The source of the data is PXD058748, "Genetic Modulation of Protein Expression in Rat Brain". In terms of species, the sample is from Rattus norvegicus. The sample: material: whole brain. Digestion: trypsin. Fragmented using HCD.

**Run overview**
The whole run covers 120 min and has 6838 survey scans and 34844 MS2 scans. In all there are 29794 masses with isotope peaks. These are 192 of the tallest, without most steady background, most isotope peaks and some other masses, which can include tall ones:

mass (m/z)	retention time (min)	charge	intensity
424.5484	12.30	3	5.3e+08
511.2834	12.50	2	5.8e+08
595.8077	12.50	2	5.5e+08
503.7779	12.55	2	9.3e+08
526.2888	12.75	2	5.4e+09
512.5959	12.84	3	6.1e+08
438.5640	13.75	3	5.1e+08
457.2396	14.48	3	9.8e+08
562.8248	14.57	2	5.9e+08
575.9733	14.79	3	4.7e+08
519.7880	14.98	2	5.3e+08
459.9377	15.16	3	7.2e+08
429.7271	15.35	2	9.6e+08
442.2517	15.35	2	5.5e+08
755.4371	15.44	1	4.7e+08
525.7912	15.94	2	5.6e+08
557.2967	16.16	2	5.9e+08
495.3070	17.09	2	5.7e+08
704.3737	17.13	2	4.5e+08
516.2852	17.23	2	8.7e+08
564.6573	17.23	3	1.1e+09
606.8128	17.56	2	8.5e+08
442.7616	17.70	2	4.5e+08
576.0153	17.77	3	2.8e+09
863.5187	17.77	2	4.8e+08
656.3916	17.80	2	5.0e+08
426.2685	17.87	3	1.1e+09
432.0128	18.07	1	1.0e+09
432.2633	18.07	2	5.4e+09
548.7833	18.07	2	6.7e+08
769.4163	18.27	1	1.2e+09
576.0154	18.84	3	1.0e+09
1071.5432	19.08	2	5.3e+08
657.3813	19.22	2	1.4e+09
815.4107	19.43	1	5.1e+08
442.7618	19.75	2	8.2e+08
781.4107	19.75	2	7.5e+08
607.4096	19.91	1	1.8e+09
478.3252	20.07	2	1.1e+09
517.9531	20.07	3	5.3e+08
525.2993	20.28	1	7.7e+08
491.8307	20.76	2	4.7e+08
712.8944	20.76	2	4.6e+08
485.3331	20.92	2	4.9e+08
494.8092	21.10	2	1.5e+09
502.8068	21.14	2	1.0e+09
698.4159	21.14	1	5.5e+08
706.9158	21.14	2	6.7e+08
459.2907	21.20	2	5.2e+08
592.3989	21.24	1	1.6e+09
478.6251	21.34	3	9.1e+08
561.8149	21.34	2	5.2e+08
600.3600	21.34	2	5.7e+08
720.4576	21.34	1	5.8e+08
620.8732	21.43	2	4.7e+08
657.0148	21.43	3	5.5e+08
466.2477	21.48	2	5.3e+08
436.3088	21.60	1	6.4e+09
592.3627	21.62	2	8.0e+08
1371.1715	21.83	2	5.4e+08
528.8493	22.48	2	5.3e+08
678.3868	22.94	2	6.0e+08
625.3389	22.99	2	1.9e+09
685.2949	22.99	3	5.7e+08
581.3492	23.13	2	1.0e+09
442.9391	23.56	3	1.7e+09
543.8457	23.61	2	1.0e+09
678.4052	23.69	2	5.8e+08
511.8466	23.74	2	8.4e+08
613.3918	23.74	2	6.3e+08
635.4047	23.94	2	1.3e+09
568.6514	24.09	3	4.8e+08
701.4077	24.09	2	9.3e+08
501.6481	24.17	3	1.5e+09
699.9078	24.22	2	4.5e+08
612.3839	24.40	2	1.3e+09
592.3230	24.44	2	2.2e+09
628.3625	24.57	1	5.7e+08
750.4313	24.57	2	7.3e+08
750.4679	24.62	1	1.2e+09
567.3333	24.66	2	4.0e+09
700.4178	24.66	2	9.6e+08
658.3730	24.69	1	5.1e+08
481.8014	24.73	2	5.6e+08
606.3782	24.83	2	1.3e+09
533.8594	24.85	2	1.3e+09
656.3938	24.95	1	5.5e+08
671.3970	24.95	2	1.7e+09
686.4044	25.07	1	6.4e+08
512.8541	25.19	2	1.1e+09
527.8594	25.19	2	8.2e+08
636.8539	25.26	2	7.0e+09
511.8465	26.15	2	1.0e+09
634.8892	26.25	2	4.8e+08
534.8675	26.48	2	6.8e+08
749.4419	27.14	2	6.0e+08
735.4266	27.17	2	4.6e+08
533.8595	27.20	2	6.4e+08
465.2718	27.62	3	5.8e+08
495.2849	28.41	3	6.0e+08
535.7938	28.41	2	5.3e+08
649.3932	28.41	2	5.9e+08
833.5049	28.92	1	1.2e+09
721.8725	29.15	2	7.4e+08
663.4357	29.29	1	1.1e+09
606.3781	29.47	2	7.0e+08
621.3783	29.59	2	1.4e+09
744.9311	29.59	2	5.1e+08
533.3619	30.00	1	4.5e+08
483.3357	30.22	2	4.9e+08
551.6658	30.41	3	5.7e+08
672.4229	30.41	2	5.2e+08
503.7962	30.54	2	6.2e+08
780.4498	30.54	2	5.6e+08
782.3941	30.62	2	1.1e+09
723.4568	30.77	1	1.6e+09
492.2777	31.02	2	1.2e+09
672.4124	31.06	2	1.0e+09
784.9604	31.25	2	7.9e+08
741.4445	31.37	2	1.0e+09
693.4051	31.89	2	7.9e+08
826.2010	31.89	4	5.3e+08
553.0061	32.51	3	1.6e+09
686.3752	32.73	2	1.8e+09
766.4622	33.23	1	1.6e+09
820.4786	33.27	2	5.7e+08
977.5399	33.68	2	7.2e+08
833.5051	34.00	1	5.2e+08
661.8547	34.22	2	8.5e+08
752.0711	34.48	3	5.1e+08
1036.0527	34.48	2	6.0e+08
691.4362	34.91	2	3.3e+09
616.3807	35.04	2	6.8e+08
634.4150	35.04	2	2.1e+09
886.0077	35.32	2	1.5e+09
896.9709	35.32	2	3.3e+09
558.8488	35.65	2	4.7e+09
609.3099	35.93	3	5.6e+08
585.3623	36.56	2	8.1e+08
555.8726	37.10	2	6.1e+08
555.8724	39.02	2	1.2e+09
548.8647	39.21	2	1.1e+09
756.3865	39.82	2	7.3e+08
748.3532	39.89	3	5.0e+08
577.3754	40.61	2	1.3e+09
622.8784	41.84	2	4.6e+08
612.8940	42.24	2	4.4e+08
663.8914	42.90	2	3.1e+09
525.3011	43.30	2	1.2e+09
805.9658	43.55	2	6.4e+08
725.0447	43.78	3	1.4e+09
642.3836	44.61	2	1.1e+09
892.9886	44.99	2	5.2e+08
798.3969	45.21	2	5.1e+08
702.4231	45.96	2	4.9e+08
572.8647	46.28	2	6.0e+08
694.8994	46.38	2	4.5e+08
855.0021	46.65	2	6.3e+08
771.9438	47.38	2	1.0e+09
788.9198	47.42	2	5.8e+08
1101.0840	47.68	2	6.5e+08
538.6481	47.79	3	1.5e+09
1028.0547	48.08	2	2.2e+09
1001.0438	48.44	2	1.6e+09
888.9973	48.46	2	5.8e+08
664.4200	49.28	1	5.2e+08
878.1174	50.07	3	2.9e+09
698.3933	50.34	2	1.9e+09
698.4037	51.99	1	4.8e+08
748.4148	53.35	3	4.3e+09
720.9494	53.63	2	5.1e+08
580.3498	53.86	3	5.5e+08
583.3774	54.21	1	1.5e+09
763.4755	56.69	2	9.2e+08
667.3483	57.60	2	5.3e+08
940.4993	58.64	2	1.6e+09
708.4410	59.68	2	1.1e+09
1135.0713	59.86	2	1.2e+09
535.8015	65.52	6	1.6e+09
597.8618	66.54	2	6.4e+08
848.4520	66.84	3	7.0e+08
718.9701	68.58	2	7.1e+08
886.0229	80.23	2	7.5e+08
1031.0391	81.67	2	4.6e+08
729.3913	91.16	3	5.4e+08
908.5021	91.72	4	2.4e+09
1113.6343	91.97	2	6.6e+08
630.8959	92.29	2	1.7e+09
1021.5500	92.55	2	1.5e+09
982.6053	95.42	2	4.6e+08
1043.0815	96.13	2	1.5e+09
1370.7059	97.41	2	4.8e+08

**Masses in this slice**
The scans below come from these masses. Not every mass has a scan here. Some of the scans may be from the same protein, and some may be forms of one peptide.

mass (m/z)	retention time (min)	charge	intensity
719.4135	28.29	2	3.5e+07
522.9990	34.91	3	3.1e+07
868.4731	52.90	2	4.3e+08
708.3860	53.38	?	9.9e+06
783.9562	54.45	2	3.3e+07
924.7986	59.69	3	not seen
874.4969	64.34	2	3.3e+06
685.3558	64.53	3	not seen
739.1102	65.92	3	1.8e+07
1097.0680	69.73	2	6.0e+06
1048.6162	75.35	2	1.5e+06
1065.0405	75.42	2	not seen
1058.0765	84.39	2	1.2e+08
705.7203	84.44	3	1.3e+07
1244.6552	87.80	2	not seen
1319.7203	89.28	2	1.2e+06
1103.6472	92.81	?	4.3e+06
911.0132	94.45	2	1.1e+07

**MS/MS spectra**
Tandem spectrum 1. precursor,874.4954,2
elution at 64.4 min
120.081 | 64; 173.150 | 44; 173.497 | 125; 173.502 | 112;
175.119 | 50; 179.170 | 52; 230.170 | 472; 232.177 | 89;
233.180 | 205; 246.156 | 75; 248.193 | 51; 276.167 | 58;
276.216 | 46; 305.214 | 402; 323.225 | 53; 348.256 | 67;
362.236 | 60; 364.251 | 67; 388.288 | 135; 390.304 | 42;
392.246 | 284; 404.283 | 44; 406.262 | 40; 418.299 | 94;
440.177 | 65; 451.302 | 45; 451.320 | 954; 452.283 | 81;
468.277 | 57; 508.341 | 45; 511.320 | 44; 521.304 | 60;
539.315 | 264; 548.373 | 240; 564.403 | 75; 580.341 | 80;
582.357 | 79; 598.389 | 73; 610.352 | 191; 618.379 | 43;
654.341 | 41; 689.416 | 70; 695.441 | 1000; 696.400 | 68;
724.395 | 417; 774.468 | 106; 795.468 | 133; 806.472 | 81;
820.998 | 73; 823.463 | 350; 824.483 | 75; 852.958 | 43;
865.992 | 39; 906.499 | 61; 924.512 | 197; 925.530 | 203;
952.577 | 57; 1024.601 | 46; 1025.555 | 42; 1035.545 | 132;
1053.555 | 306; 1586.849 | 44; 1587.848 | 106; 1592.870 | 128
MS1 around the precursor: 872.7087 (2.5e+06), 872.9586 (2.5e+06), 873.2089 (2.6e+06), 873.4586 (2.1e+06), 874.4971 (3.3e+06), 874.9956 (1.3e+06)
Call: [+304.2071]-SFANVTEPFK[+304.2071] (99%)
Source protein: Protein-glucosylgalactosylhydroxylysine glucosidase (Pgghg, A6HXL9)
Matched peaks: y3 at 695.441 | y1 at 451.320 | b4 at 724.395 | cleaved tag at 305.214 | b5 at 823.463 | b7 at 1053.555 | b1 at 392.246 | b2 at 539.315 | y5 at 925.530 | b6 at 924.512 | b3 at 610.352 | a5 at 795.468 | b7-H2O at 1035.545 | y4-H2O at 806.472 | a3 at 582.357 | y4 at 824.483 | y2 at 598.389 | a4 at 696.400 | a1 at 364.251 | immonium F at 120.081 | b6-H2O at 906.499 | b2-H2O at 521.304 | y6 at 1024.601 | a2 at 511.320 | a7 at 1025.555 | precursor-NH3++ at 865.992

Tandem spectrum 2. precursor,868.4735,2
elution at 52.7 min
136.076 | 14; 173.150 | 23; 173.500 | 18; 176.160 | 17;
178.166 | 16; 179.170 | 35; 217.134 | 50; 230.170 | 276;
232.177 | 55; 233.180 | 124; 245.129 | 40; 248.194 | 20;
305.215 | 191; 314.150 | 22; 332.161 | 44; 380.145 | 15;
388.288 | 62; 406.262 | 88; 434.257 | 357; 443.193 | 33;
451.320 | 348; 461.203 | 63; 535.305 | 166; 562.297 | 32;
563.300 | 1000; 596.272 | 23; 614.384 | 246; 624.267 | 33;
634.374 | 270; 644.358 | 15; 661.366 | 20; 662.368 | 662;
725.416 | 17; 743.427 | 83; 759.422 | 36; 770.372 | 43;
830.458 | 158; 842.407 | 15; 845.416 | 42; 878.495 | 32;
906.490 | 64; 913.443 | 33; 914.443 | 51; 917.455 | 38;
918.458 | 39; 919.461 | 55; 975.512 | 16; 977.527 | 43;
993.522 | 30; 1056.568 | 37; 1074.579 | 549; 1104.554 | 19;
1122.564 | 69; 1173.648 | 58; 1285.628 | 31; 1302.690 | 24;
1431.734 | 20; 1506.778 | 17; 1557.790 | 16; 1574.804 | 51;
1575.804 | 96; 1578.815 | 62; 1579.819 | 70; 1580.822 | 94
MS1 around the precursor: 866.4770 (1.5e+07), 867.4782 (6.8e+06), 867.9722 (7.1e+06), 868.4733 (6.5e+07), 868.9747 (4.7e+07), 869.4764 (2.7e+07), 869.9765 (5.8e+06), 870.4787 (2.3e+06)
Call: [+304.2071]-EEVPFSEYK[+304.2071] (99%)
Source protein: Microtubule-associated protein 2 (Map2, P15146)
Matched peaks: b2 at 563.300 | b3 at 662.368 | y6 at 1074.579 | b1 at 434.257 | y1 at 451.320 | a3 at 634.374 | y2 at 614.384 | cleaved tag at 305.215 | a2 at 535.305 | y4 at 830.458 | a1 at 406.262 | y3 at 743.427 | b7 at 1122.564 | b5 at 906.490 | int. PFSE at 461.203 | y7 at 1173.648 | int. PF-CO at 217.134 | int. PFS at 332.161 | y5 at 977.527 | int. PF at 245.129 | y6-H2O at 1056.568 | b4 at 759.422 | int. PFSEY at 624.267 | a5 at 878.495 | b8 at 1285.628 | b6 at 993.522 | y8 at 1302.690 | int. PFS-H2O at 314.150 | b7-H2O at 1104.554 | y3-H2O at 725.416 | b6-H2O at 975.512 | int. SEY at 380.145 | b3-H2O at 644.358 | immonium Y at 136.076

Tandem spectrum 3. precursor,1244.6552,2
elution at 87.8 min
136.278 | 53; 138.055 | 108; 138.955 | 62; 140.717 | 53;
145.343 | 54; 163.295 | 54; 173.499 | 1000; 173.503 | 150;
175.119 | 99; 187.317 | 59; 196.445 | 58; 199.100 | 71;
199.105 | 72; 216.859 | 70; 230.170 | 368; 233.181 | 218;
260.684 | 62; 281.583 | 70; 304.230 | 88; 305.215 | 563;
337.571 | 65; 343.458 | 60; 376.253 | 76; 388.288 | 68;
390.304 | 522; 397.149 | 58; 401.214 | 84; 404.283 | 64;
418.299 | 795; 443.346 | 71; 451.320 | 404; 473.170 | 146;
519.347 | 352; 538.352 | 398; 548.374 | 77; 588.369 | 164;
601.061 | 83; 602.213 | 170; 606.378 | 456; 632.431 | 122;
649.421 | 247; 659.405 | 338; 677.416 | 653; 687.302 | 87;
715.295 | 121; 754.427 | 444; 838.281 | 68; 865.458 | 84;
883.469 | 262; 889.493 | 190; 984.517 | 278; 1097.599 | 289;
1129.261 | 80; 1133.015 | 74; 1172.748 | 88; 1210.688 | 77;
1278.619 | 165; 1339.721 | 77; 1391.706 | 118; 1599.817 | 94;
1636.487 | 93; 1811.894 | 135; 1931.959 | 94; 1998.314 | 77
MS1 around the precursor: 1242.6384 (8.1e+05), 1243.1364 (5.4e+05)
Call: [+304.2071]-ITSAPDMEEILTESESK[+304.2071] (99%)
Source protein: Translin-associated protein X (Tsnax, Q9JHB5)
Matched peaks: b1 at 418.299 | b4 at 677.416 | cleaved tag at 305.215 | a1 at 390.304 | b3 at 606.378 | y4 at 754.427 | y1 at 451.320 | y2 at 538.352 | b2 at 519.347 | b4-H2O at 659.405 | y7 at 1097.599 | y6 at 984.517 | y5 at 883.469 | a4 at 649.421 | b6 at 889.493 | int. PDMEE at 602.213 | b9 at 1278.619 | b3-H2O at 588.369 | int. PDME at 473.170 | y13 at 1811.894 | int. PDMEEI at 715.295 | b10 at 1391.706 | y11 at 1599.817 | y5-H2O at 865.458 | y9 at 1339.721 | y8 at 1210.688

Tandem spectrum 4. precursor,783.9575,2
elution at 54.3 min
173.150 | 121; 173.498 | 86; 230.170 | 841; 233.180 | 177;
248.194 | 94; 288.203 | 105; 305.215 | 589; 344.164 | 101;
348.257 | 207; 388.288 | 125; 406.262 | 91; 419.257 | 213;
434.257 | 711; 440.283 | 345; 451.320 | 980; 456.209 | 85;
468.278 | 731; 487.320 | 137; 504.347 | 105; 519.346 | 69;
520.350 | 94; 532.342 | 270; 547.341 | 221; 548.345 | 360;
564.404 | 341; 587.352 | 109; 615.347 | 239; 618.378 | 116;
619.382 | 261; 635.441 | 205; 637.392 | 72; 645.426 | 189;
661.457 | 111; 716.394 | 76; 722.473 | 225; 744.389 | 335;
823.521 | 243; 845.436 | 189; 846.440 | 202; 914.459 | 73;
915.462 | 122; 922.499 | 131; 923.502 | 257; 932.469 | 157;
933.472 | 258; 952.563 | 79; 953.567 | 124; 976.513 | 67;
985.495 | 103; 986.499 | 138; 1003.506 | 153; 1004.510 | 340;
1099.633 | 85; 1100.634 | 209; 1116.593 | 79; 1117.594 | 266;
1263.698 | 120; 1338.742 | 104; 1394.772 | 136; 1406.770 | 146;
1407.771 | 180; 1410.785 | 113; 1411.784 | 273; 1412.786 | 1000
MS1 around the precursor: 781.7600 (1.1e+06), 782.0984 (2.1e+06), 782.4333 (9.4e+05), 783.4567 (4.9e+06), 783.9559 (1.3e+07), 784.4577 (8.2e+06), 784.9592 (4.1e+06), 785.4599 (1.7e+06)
Call: [+304.2071]-YFETSALK[+304.2071] (99%)
Source protein: Microtubule-associated protein 2 (Map2, P15146)
Matched peaks: y1 at 451.320 | b1 at 468.278 | cleaved tag at 305.215 | a1 at 440.283 | y2 at 564.404 | b3 at 744.389 | y5 at 823.521 | b2 at 615.347 | y4 at 722.473 | y3 at 635.441 | b4 M+1 at 846.440 | b4 at 845.436 | b5 at 932.469 | b6 at 1003.506 | a2 at 587.352 | b6-H2O at 985.495 | y7 at 1099.633 | y6 at 952.563 | b7 at 1116.593 | a3 at 716.394 | b5-H2O at 914.459

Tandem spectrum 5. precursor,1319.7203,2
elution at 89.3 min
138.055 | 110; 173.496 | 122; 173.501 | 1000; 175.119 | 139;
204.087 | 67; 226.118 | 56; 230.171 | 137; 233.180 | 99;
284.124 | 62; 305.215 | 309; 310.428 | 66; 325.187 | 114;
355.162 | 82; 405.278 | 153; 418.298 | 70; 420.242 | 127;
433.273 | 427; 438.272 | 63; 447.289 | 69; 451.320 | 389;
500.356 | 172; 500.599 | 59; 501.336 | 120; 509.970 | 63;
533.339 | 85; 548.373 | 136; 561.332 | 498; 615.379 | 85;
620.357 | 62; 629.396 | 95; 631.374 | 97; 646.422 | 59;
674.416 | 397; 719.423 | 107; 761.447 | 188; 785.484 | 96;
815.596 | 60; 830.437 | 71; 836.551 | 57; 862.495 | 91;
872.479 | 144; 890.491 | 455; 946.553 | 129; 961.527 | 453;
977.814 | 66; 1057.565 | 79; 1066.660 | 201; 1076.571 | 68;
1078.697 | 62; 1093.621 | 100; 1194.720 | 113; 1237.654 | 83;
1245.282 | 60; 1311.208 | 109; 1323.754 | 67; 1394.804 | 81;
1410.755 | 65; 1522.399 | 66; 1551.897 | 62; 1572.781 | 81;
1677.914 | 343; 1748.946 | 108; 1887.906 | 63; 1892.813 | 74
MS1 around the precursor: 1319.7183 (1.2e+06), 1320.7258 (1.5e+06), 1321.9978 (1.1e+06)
Call: [+304.2071]-QQLSEAPGEAEQPQVLEIVLR (99%)
Source protein: Glutamate-rich 5 (Erich5, F1M6T7)
Matched peaks: b2 at 561.332 | b5 at 890.491 | b6 at 961.527 | b1 at 433.273 | b3 at 674.416 | y15 at 1677.914 | cleaved tag at 305.215 | y9 at 1066.660 | b4 at 761.447 | y4 at 500.356 | a1 at 405.278 | b5-H2O at 872.479 | y1 at 175.119 | int. PQV at 325.187 | y10 at 1194.720 | precursor-NH3++ at 1311.208 | y16 at 1748.946 | y5 at 629.396 | a5 at 862.495 | a2 at 533.339 | int. EQP at 355.162 | y12 at 1394.804 | b12 at 1572.781 | y11 at 1323.754 | int. PQVL at 438.272 | int. PGE at 284.124 | a3 at 646.422 | int. QP at 226.118

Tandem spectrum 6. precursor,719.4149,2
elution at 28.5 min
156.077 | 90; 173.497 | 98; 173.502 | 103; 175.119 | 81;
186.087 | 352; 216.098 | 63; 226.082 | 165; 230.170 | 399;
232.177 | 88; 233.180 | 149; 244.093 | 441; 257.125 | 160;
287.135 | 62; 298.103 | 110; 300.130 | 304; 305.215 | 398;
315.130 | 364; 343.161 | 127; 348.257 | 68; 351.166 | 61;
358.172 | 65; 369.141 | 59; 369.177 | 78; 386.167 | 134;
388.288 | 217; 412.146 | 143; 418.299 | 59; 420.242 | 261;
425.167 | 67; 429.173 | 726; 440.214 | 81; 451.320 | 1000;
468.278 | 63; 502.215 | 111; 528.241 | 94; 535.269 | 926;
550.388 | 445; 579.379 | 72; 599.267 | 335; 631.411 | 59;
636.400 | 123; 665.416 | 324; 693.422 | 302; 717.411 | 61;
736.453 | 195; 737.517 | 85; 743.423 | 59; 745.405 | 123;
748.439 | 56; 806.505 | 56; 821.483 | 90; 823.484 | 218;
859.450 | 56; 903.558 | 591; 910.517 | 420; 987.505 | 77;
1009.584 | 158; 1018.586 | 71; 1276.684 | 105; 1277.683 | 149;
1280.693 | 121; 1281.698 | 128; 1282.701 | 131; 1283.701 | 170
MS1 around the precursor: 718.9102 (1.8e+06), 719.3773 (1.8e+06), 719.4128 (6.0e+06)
Call: [+304.2071]-DDPLGGQK[+304.2071] (99%)
Source protein: Cadherin 10 (Cdh10, F1LR98)
Matched peaks: y1 at 451.320 | b2 at 535.269 | y6 at 903.558 | cleaved tag at 305.215 | y4 at 693.422 | b1 at 420.242 | y3 at 636.400 | b4 at 745.405 | b7 at 987.505 | y2 at 579.379 | y7 at 1018.586 | a4 at 717.411 | b6 at 859.450 | y5 at 806.505

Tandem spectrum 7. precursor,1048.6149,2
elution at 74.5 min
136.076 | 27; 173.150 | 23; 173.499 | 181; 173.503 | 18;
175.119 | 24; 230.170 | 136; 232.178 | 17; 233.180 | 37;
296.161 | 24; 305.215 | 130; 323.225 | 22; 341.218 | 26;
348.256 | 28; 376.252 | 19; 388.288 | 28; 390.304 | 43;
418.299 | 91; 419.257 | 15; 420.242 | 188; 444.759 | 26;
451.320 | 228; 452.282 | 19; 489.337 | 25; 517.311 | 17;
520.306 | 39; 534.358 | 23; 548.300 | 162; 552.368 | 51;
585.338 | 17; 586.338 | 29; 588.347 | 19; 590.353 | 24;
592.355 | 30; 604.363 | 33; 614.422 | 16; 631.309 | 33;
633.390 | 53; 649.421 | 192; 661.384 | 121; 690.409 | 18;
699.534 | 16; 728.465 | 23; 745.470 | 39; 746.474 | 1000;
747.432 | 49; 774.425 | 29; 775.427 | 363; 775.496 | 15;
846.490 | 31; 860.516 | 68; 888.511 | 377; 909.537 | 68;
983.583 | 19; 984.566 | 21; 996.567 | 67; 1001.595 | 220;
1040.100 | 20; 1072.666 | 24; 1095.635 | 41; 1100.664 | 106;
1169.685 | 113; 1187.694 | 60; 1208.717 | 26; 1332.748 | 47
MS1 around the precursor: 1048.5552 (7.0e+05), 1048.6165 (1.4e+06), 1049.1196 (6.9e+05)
Call: [+304.2071]-DQLNIIVSYPPTK[+304.2071] (99%)
Source protein: Phosphatidylinositol 3-kinase catalytic subunit type 3 (Pik3c3, O88763)
Matched peaks: y4 at 746.474 | b5 at 888.511 | b4 at 775.427 | y1 at 451.320 | b6 at 1001.595 | y3 at 649.421 | b1 at 420.242 | b2 at 548.300 | cleaved tag at 305.215 | b3 at 661.384 | b8-H2O at 1169.685 | b7 at 1100.664 | a5 at 860.516 | y5 at 909.537 | y6 at 996.567 | b8 at 1187.694 | a3 at 633.390 | y2 at 552.368 | a4 at 747.432 | b9-H2O at 1332.748 | y7 at 1095.635 | a2 at 520.306 | immonium Y at 136.076 | int. LNI at 341.218 | y8 at 1208.717 | int. PPT at 296.161 | a7 at 1072.666 | y2-H2O at 534.358 | y4-H2O at 728.465 | b6-NH3 at 984.566 | precursor-NH3++ at 1040.100 | b6-H2O at 983.583

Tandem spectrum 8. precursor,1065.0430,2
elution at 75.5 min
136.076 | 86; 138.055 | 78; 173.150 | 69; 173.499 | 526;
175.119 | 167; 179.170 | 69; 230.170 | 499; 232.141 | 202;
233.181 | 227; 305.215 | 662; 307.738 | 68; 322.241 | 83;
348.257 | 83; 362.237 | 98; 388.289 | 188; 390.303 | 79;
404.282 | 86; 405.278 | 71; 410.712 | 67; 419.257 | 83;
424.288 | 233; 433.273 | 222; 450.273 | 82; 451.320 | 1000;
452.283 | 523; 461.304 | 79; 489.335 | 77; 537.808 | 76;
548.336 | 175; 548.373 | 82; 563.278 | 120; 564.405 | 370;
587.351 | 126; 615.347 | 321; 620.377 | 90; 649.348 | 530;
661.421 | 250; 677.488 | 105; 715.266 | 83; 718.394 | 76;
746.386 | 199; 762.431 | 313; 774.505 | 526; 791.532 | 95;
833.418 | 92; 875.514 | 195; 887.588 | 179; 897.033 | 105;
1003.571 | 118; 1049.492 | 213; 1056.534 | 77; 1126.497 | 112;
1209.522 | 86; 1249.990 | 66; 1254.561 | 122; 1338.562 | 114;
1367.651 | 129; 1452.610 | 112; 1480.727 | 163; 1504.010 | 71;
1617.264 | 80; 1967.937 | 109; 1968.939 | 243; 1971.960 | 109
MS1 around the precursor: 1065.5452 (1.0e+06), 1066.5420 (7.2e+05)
Call: [+304.2071]-QTDILQAFSEETTEGR (99%)
Source protein: A-kinase anchor protein 6 (Akap6, Q9WVC7)
Matched peaks: cleaved tag at 305.215 | b3 at 649.348 | b4 at 762.431 | b1 at 433.273 | y2 at 232.141 | b5 at 875.514 | y1 at 175.119 | y13 at 1480.727 | y12 at 1367.651 | y11 at 1254.561 | y5 at 563.278 | b6 at 1003.571 | y10 at 1126.497 | precursor-NH3++ at 1056.534 | a1 at 405.278

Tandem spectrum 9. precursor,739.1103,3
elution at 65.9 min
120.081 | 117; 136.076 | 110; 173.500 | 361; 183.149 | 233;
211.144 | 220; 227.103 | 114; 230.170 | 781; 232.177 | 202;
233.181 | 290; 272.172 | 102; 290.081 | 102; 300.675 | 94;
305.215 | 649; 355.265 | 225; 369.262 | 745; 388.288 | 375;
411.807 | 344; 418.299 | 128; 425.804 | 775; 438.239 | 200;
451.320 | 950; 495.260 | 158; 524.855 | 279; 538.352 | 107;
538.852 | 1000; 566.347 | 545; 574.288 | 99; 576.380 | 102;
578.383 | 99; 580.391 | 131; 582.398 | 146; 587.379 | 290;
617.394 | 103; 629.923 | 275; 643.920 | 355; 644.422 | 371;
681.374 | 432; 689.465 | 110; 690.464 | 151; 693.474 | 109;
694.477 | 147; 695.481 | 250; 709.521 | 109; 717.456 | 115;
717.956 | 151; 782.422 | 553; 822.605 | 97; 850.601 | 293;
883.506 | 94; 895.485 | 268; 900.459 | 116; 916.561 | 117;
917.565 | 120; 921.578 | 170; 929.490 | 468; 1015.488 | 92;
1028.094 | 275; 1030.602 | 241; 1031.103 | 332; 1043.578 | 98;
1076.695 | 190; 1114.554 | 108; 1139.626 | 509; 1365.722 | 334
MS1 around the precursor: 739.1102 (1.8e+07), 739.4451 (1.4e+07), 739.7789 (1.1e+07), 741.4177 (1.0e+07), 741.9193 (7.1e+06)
Call: [+304.2071]-K[+304.2071]LPEPLFTDDK[+304.2071] (99%)
Source protein: Rho GTPase activating protein 23 (Arhgap23, F1M2D4)
Matched peaks: b4++ at 538.852 | y1 at 451.320 | b2++ at 425.804 | b1++ at 369.262 | cleaved tag at 305.215 | y4 at 782.422 | y2 at 566.347 | y7 at 1139.626 | y5 at 929.490 | y3 at 681.374 | b6++ M+1 at 644.422 | b6++ at 643.920 | y9 at 1365.722 | b2 at 850.601 | b5++ at 587.379 | int. LP-CO at 183.149 | int. LP at 211.144 | b4 at 1076.695 | b7++ M+1 at 717.956 | immonium F at 120.081 | b7++ at 717.456 | int. PE at 227.103 | a1 at 709.521 | int. PLFTD at 574.288 | a2 at 822.605

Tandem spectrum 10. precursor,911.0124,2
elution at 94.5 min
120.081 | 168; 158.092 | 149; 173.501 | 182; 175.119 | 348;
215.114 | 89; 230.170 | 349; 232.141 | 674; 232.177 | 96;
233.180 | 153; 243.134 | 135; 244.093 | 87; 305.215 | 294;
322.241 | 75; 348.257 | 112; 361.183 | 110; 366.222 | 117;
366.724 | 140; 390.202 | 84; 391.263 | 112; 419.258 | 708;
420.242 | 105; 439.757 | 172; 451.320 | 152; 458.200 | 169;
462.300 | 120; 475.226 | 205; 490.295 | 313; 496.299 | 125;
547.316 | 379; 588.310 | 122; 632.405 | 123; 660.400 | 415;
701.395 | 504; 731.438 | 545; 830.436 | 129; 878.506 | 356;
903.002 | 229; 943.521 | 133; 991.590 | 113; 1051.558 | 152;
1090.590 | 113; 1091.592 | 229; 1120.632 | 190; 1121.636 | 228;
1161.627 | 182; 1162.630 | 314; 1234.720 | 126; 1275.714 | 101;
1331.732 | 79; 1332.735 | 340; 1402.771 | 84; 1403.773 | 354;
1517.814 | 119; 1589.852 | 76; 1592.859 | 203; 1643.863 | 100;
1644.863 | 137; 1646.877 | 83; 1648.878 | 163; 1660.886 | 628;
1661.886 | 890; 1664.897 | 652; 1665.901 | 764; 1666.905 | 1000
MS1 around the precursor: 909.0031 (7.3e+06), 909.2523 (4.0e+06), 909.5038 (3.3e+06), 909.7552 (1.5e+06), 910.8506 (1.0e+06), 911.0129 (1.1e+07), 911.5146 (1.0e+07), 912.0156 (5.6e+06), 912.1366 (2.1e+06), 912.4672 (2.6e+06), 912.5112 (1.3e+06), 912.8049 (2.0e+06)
Call: [+304.2071]-NAGLAFIELINEGR (99%)
Source protein: Neurobeachin (Nbea, A0A8I6AB61)
Matched peaks: b1 at 419.258 | y2 at 232.141 | b5 at 731.438 | y6 at 701.395 | b4 at 660.400 | b3 at 547.316 | b6 at 878.506 | y1 at 175.119 | b2 at 490.295 | cleaved tag at 305.215 | b8 M+1 at 1121.636 | y4 at 475.226 | b8 at 1120.632 | y10 at 1161.627 | y4-NH3 at 458.200 | immonium F at 120.081 | y1-NH3 at 158.092 | int. IE at 243.134 | y8 at 943.521 | y7 at 830.436 | a4 at 632.405 | y5 at 588.310 | a2 at 462.300 | y9 at 1090.590 | b7 at 991.590 | a1 at 391.263 | y3 at 361.183 | y2-NH3 at 215.114 | int. NE at 244.093 | int. FIE at 390.202 | y13 at 1402.771 | y12 at 1331.732

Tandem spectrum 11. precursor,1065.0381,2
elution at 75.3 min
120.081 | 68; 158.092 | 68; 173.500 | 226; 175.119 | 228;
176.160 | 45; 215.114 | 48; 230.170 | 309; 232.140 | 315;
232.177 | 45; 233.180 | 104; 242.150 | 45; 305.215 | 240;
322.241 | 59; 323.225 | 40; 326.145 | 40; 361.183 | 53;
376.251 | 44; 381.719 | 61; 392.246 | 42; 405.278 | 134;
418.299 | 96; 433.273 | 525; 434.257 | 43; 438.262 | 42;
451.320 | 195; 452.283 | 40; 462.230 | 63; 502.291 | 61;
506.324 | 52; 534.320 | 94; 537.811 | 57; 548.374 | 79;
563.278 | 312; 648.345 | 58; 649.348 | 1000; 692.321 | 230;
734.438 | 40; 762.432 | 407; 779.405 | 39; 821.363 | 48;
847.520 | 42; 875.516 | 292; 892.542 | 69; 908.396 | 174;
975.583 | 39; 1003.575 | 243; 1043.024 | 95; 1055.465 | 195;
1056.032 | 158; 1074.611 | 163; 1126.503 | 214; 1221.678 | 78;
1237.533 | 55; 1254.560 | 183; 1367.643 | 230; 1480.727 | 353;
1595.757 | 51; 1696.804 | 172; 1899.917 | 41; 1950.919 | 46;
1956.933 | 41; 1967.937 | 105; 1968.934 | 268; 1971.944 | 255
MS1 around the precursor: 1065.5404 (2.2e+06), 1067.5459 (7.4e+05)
The same precursor as scan 8 and at about the same time. Shared peaks include scan 8's b6, y1, y2, y5, y10, y11, y12 and y13.
Call: [+304.2071]-QTDILQAFSEETTEGR (99%)
Source protein: A-kinase anchor protein 6 (Akap6, Q9WVC7)
Matched peaks: b3 at 649.348 | b1 at 433.273 | b4 at 762.432 | y13 at 1480.727 | y2 at 232.140 | y5 at 563.278 | b5 at 875.516 | b6 at 1003.575 | cleaved tag at 305.215 | y6 at 692.321 | y12 at 1367.643 | y1 at 175.119 | y10 at 1126.503 | y9 at 1055.465 | y11 at 1254.560 | y8 at 908.396 | y15 at 1696.804 | b7 at 1074.611 | precursor-H2O++ at 1056.032 | a1 at 405.278 | b2 at 534.320 | b8 at 1221.678 | y1-NH3 at 158.092 | immonium F at 120.081 | y4 at 462.230 | y11-NH3 at 1237.533 | y3 at 361.183 | a2 at 506.324 | y14 at 1595.757 | y7 at 821.363 | y2-NH3 at 215.114 | int. LQ at 242.150 | a5 at 847.520 | a4 at 734.438 | a6 at 975.583

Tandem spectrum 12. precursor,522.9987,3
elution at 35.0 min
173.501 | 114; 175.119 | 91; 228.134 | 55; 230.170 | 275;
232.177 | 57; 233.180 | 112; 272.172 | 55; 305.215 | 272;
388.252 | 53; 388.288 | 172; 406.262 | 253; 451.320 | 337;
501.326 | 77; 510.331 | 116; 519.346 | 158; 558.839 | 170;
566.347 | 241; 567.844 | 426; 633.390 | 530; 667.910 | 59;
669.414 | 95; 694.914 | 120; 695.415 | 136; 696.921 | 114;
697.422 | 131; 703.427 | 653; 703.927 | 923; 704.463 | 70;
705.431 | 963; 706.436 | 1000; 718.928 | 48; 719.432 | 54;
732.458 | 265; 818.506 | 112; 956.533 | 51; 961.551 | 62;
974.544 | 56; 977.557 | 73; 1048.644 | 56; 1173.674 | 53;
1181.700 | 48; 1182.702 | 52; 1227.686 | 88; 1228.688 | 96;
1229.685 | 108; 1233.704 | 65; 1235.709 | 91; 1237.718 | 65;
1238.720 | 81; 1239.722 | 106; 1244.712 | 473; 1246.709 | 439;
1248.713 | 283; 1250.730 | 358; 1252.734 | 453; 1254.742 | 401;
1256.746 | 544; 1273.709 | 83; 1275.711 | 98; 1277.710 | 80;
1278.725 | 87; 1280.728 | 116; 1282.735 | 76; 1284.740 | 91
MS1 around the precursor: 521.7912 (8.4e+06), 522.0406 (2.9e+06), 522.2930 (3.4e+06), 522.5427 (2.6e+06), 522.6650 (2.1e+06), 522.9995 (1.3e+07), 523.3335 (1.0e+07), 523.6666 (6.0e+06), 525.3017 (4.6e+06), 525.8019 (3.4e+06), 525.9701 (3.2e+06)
Call: [+304.2071]-TINVIRDK[+304.2071] (99%)
Source protein: Thy-1 membrane glycoprotein (Thy1, P01830)
Matched peaks: b3 at 633.390 | y1 at 451.320 | cleaved tag at 305.215 | b4 at 732.458 | b1 at 406.262 | y2 at 566.347 | b7++ at 558.839 | b2 at 519.346 | y4-NH3 at 818.506 | b6++ at 501.326 | a4 at 704.463 | y6 at 1048.644

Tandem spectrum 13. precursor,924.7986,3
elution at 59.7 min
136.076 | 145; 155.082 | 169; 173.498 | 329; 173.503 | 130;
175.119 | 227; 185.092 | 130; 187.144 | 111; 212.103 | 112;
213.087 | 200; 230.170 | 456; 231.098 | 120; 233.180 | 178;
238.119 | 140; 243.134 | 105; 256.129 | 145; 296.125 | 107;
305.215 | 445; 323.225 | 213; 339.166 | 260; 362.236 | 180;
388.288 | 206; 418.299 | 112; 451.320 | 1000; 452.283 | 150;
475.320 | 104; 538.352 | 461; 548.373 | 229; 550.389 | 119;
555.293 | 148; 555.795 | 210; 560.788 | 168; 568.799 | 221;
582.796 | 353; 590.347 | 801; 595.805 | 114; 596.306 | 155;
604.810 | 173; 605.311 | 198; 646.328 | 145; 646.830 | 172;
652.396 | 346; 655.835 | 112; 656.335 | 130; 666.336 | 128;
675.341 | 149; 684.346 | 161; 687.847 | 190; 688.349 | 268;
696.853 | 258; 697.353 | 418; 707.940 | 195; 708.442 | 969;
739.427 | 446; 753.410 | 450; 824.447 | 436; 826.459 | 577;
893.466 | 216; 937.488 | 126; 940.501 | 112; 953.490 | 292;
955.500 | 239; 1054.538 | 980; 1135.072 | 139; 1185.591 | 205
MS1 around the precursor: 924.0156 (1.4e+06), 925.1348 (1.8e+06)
Call: [+304.2071]-GLDYAEM[+15.9949]TATTLETESSNSK[+304.2071] (98%)
Source protein: Neurobeachin (Nbea, A0A8I6AB61)
Matched peaks: y1 at 451.320 | b3 at 590.347 | y5 at 826.459 | y2 at 538.352 | b4 at 753.410 | y4 at 739.427 | cleaved tag at 305.215 | b5 at 824.447 | y3 at 652.396 | b6 at 953.490 | y6 at 955.500 | y8 at 1185.591 | b1 at 362.236 | immonium Y at 136.076 | y6-H2O at 937.488 | b2 at 475.320

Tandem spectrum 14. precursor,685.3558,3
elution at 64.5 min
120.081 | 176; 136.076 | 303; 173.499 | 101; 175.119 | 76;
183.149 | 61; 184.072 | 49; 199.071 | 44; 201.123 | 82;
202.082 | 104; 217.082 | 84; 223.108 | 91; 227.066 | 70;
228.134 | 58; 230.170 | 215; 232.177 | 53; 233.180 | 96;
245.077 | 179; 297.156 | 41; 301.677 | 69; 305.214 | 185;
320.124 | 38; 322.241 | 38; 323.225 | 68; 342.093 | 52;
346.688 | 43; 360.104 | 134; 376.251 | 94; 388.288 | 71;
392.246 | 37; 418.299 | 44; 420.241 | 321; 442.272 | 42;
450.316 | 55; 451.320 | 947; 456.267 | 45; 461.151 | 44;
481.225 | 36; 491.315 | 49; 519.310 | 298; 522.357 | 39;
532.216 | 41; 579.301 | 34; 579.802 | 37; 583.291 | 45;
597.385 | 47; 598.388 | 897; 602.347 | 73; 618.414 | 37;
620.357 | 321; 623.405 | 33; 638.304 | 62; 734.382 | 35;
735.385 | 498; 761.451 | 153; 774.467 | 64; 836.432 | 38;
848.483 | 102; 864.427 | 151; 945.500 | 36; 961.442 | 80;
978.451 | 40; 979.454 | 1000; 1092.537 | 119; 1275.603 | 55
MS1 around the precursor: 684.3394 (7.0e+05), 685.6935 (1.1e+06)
Call: [+304.2071]-DVTDEDLNSYFK[+304.2071] (99%)
Source protein: 3-hydroxyisobutyryl-CoA hydrolase, mitochondrial (Hibch, Q5XIE6)
Matched peaks: b6 at 979.454 | y1 at 451.320 | y2 at 598.388 | b4 at 735.385 | b1 at 420.241 | b3 at 620.357 | immonium Y at 136.076 | b2 at 519.310 | cleaved tag at 305.214 | int. DE at 245.077 | immonium F at 120.081 | y3 at 761.451 | b5 at 864.427 | int. DED at 360.104 | b7 at 1092.537 | int. NS at 202.082 | y4 at 848.483 | int. TD at 217.082 | int. VT at 201.123 | b6-H2O at 961.442 | b3-H2O at 602.347 | int. DE-H2O at 227.066 | int. LN at 228.134 | b9-H2O at 1275.603 | int. DED-H2O at 342.093 | a2 at 491.315 | int. NS-H2O at 184.072 | int. TD-H2O at 199.071 | int. TDED at 461.151 | a5 at 836.432 | a1 at 392.246 | y5-NH3 at 945.500

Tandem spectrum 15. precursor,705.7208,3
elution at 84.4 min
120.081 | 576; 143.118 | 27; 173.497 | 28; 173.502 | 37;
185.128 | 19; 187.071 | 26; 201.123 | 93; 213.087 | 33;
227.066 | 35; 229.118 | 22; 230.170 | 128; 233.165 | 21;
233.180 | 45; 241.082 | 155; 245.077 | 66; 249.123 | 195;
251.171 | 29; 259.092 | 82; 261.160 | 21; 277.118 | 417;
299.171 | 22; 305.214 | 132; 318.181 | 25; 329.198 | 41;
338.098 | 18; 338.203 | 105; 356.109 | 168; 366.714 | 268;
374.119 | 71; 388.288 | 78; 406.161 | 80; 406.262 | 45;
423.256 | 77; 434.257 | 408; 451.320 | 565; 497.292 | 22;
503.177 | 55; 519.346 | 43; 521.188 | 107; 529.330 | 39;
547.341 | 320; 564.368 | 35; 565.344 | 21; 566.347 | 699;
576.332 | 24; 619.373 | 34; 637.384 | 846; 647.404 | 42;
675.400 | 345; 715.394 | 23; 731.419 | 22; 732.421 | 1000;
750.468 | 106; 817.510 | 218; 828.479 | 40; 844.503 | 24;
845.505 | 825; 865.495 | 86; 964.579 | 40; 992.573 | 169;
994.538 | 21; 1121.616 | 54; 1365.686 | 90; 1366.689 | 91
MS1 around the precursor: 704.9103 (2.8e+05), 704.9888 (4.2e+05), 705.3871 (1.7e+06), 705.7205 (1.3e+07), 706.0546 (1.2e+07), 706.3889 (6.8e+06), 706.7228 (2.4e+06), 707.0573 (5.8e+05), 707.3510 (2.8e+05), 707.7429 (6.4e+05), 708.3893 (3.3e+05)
Call: [+304.2071]-EIQGLFEEDIADK[+304.2071] (99%)
Source protein: Microtubule-associated protein 2 (Map2, P15146)
Matched peaks: b4 at 732.421 | y3 at 637.384 | b5 at 845.505 | y2 at 566.347 | immonium F at 120.081 | y1 at 451.320 | int. FE at 277.118 | b1 at 434.257 | b3 at 675.400 | b2 at 547.341 | a5 at 817.510 | int. FE-CO at 249.123 | b6 at 992.573 | int. EED-H2O at 356.109 | int. EE-H2O at 241.082 | cleaved tag at 305.214 | int. FEED at 521.188 | y4 at 750.468 | int. DI-CO at 201.123 | b9 M+1 at 1366.689 | b9 at 1365.686 | y5 at 865.495 | int. EE at 259.092 | int. FEE at 406.161 | int. EED at 374.119 | int. ED at 245.077 | b7 at 1121.616 | a1 at 406.262 | a2 at 519.346 | a3 at 647.404 | a6 at 964.579 | b5-NH3 at 828.479 | b2-H2O at 529.330 | int. ED-H2O at 227.066 | y3-H2O at 619.373 | int. AD at 187.071 | int. GLF at 318.181 | b4-NH3 at 715.394 | int. DI at 229.118 | int. IQG at 299.171 | int. LF-CO at 233.165 | y6 at 994.538 | int. LF at 261.160 | int. IA at 185.128

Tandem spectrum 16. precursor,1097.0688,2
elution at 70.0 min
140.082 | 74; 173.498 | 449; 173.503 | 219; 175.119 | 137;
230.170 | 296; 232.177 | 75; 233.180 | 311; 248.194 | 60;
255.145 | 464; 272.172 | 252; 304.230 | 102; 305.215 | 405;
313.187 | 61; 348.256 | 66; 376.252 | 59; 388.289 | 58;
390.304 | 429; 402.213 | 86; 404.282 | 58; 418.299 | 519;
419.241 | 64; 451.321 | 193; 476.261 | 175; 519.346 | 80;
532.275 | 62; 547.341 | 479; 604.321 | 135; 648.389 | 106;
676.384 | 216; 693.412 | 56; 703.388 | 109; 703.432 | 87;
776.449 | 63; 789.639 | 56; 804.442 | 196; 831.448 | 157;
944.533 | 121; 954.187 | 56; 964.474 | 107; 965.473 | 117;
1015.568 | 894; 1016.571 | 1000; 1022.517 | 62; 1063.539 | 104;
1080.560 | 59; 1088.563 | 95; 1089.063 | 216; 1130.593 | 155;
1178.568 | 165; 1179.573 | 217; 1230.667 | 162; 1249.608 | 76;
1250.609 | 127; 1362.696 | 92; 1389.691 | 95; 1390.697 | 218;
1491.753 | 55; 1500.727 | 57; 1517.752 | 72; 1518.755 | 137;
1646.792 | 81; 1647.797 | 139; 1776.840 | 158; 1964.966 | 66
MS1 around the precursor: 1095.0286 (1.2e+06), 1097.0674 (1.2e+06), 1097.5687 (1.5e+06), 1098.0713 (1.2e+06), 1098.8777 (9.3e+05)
Call: [+304.2071]-LEEQC[+57.0215]VDALQVQGFPR (99%)
Source protein: 5-oxoprolinase (Oplah, P97608)
Matched peaks: y9 M+1 at 1016.571 | y9 at 1015.568 | b1 at 418.299 | b2 at 547.341 | y2-NH3 at 255.145 | a1 at 390.304 | cleaved tag at 305.215 | y2 at 272.172 | b7 M+1 at 1179.573 | b3 at 676.384 | precursor-NH3++ M+1 at 1089.063 | b4 at 804.442 | y4 at 476.261 | b7 at 1178.568 | y7 at 831.448 | y10 at 1130.593 | y14 M+1 at 1647.797 | y1 at 175.119 | y5 at 604.321 | y8 at 944.533 | b5 M+1 at 965.473 | y6 at 703.388 | b5 at 964.474 | a3 at 648.389 | b6 at 1063.539 | precursor-NH3++ at 1088.563 | y12 at 1389.691 | b9 at 1362.696 | y3-NH3 at 402.213 | y14 at 1646.792 | a2 at 519.346 | b8 at 1249.608 | y13 at 1517.752 | y3 at 419.241 | a4 at 776.449 | int. ALQ at 313.187 | y13-NH3 at 1500.727

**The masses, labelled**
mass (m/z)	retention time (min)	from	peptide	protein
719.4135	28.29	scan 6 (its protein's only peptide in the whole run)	[+304.2071]-DDPLGGQK[+304.2071]	Cdh10 (rests on one peptide)
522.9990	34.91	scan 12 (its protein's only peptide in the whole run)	[+304.2071]-TINVIRDK[+304.2071]	Thy1 (rests on one peptide)
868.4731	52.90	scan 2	[+304.2071]-EEVPFSEYK[+304.2071]	Map2
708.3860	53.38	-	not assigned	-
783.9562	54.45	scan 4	[+304.2071]-YFETSALK[+304.2071]	Map2
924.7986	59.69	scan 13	[+304.2071]-GLDYAEM[+15.9949]TATTLETESSNSK[+304.2071]	Nbea
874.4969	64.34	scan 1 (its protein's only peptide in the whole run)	[+304.2071]-SFANVTEPFK[+304.2071]	Pgghg (rests on one peptide)
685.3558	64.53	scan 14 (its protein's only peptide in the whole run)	[+304.2071]-DVTDEDLNSYFK[+304.2071]	Hibch (rests on one peptide)
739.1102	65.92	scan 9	[+304.2071]-K[+304.2071]LPEPLFTDDK[+304.2071]	Arhgap23
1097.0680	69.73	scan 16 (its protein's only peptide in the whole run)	[+304.2071]-LEEQC[+57.0215]VDALQVQGFPR	Oplah (rests on one peptide)
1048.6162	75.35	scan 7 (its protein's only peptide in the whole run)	[+304.2071]-DQLNIIVSYPPTK[+304.2071]	Pik3c3 (rests on one peptide)
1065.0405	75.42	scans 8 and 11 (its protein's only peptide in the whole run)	[+304.2071]-QTDILQAFSEETTEGR	Akap6 (rests on one peptide)
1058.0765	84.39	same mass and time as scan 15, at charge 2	[+304.2071]-EIQGLFEEDIADK[+304.2071]	Map2
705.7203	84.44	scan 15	[+304.2071]-EIQGLFEEDIADK[+304.2071]	Map2
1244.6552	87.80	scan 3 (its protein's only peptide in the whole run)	[+304.2071]-ITSAPDMEEILTESESK[+304.2071]	Tsnax (rests on one peptide)
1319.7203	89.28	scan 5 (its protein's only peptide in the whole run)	[+304.2071]-QQLSEAPGEAEQPQVLEIVLR	Erich5 (rests on one peptide)
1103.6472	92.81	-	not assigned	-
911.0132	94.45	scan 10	[+304.2071]-NAGLAFIELINEGR	Nbea

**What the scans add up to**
- Scans 2, 4 and 15: 3 peptides of Microtubule-associated protein 2 (Map2, P15146). These scans cover residues 532-544, 572-579 and 1363-1371 of its 1861 residues.
- Scans 10 and 13: 2 peptides of Neurobeachin (Nbea, A0A8I6AB61). These scans cover residues 1223-1242 and 1947-1960 of its 2938 residues.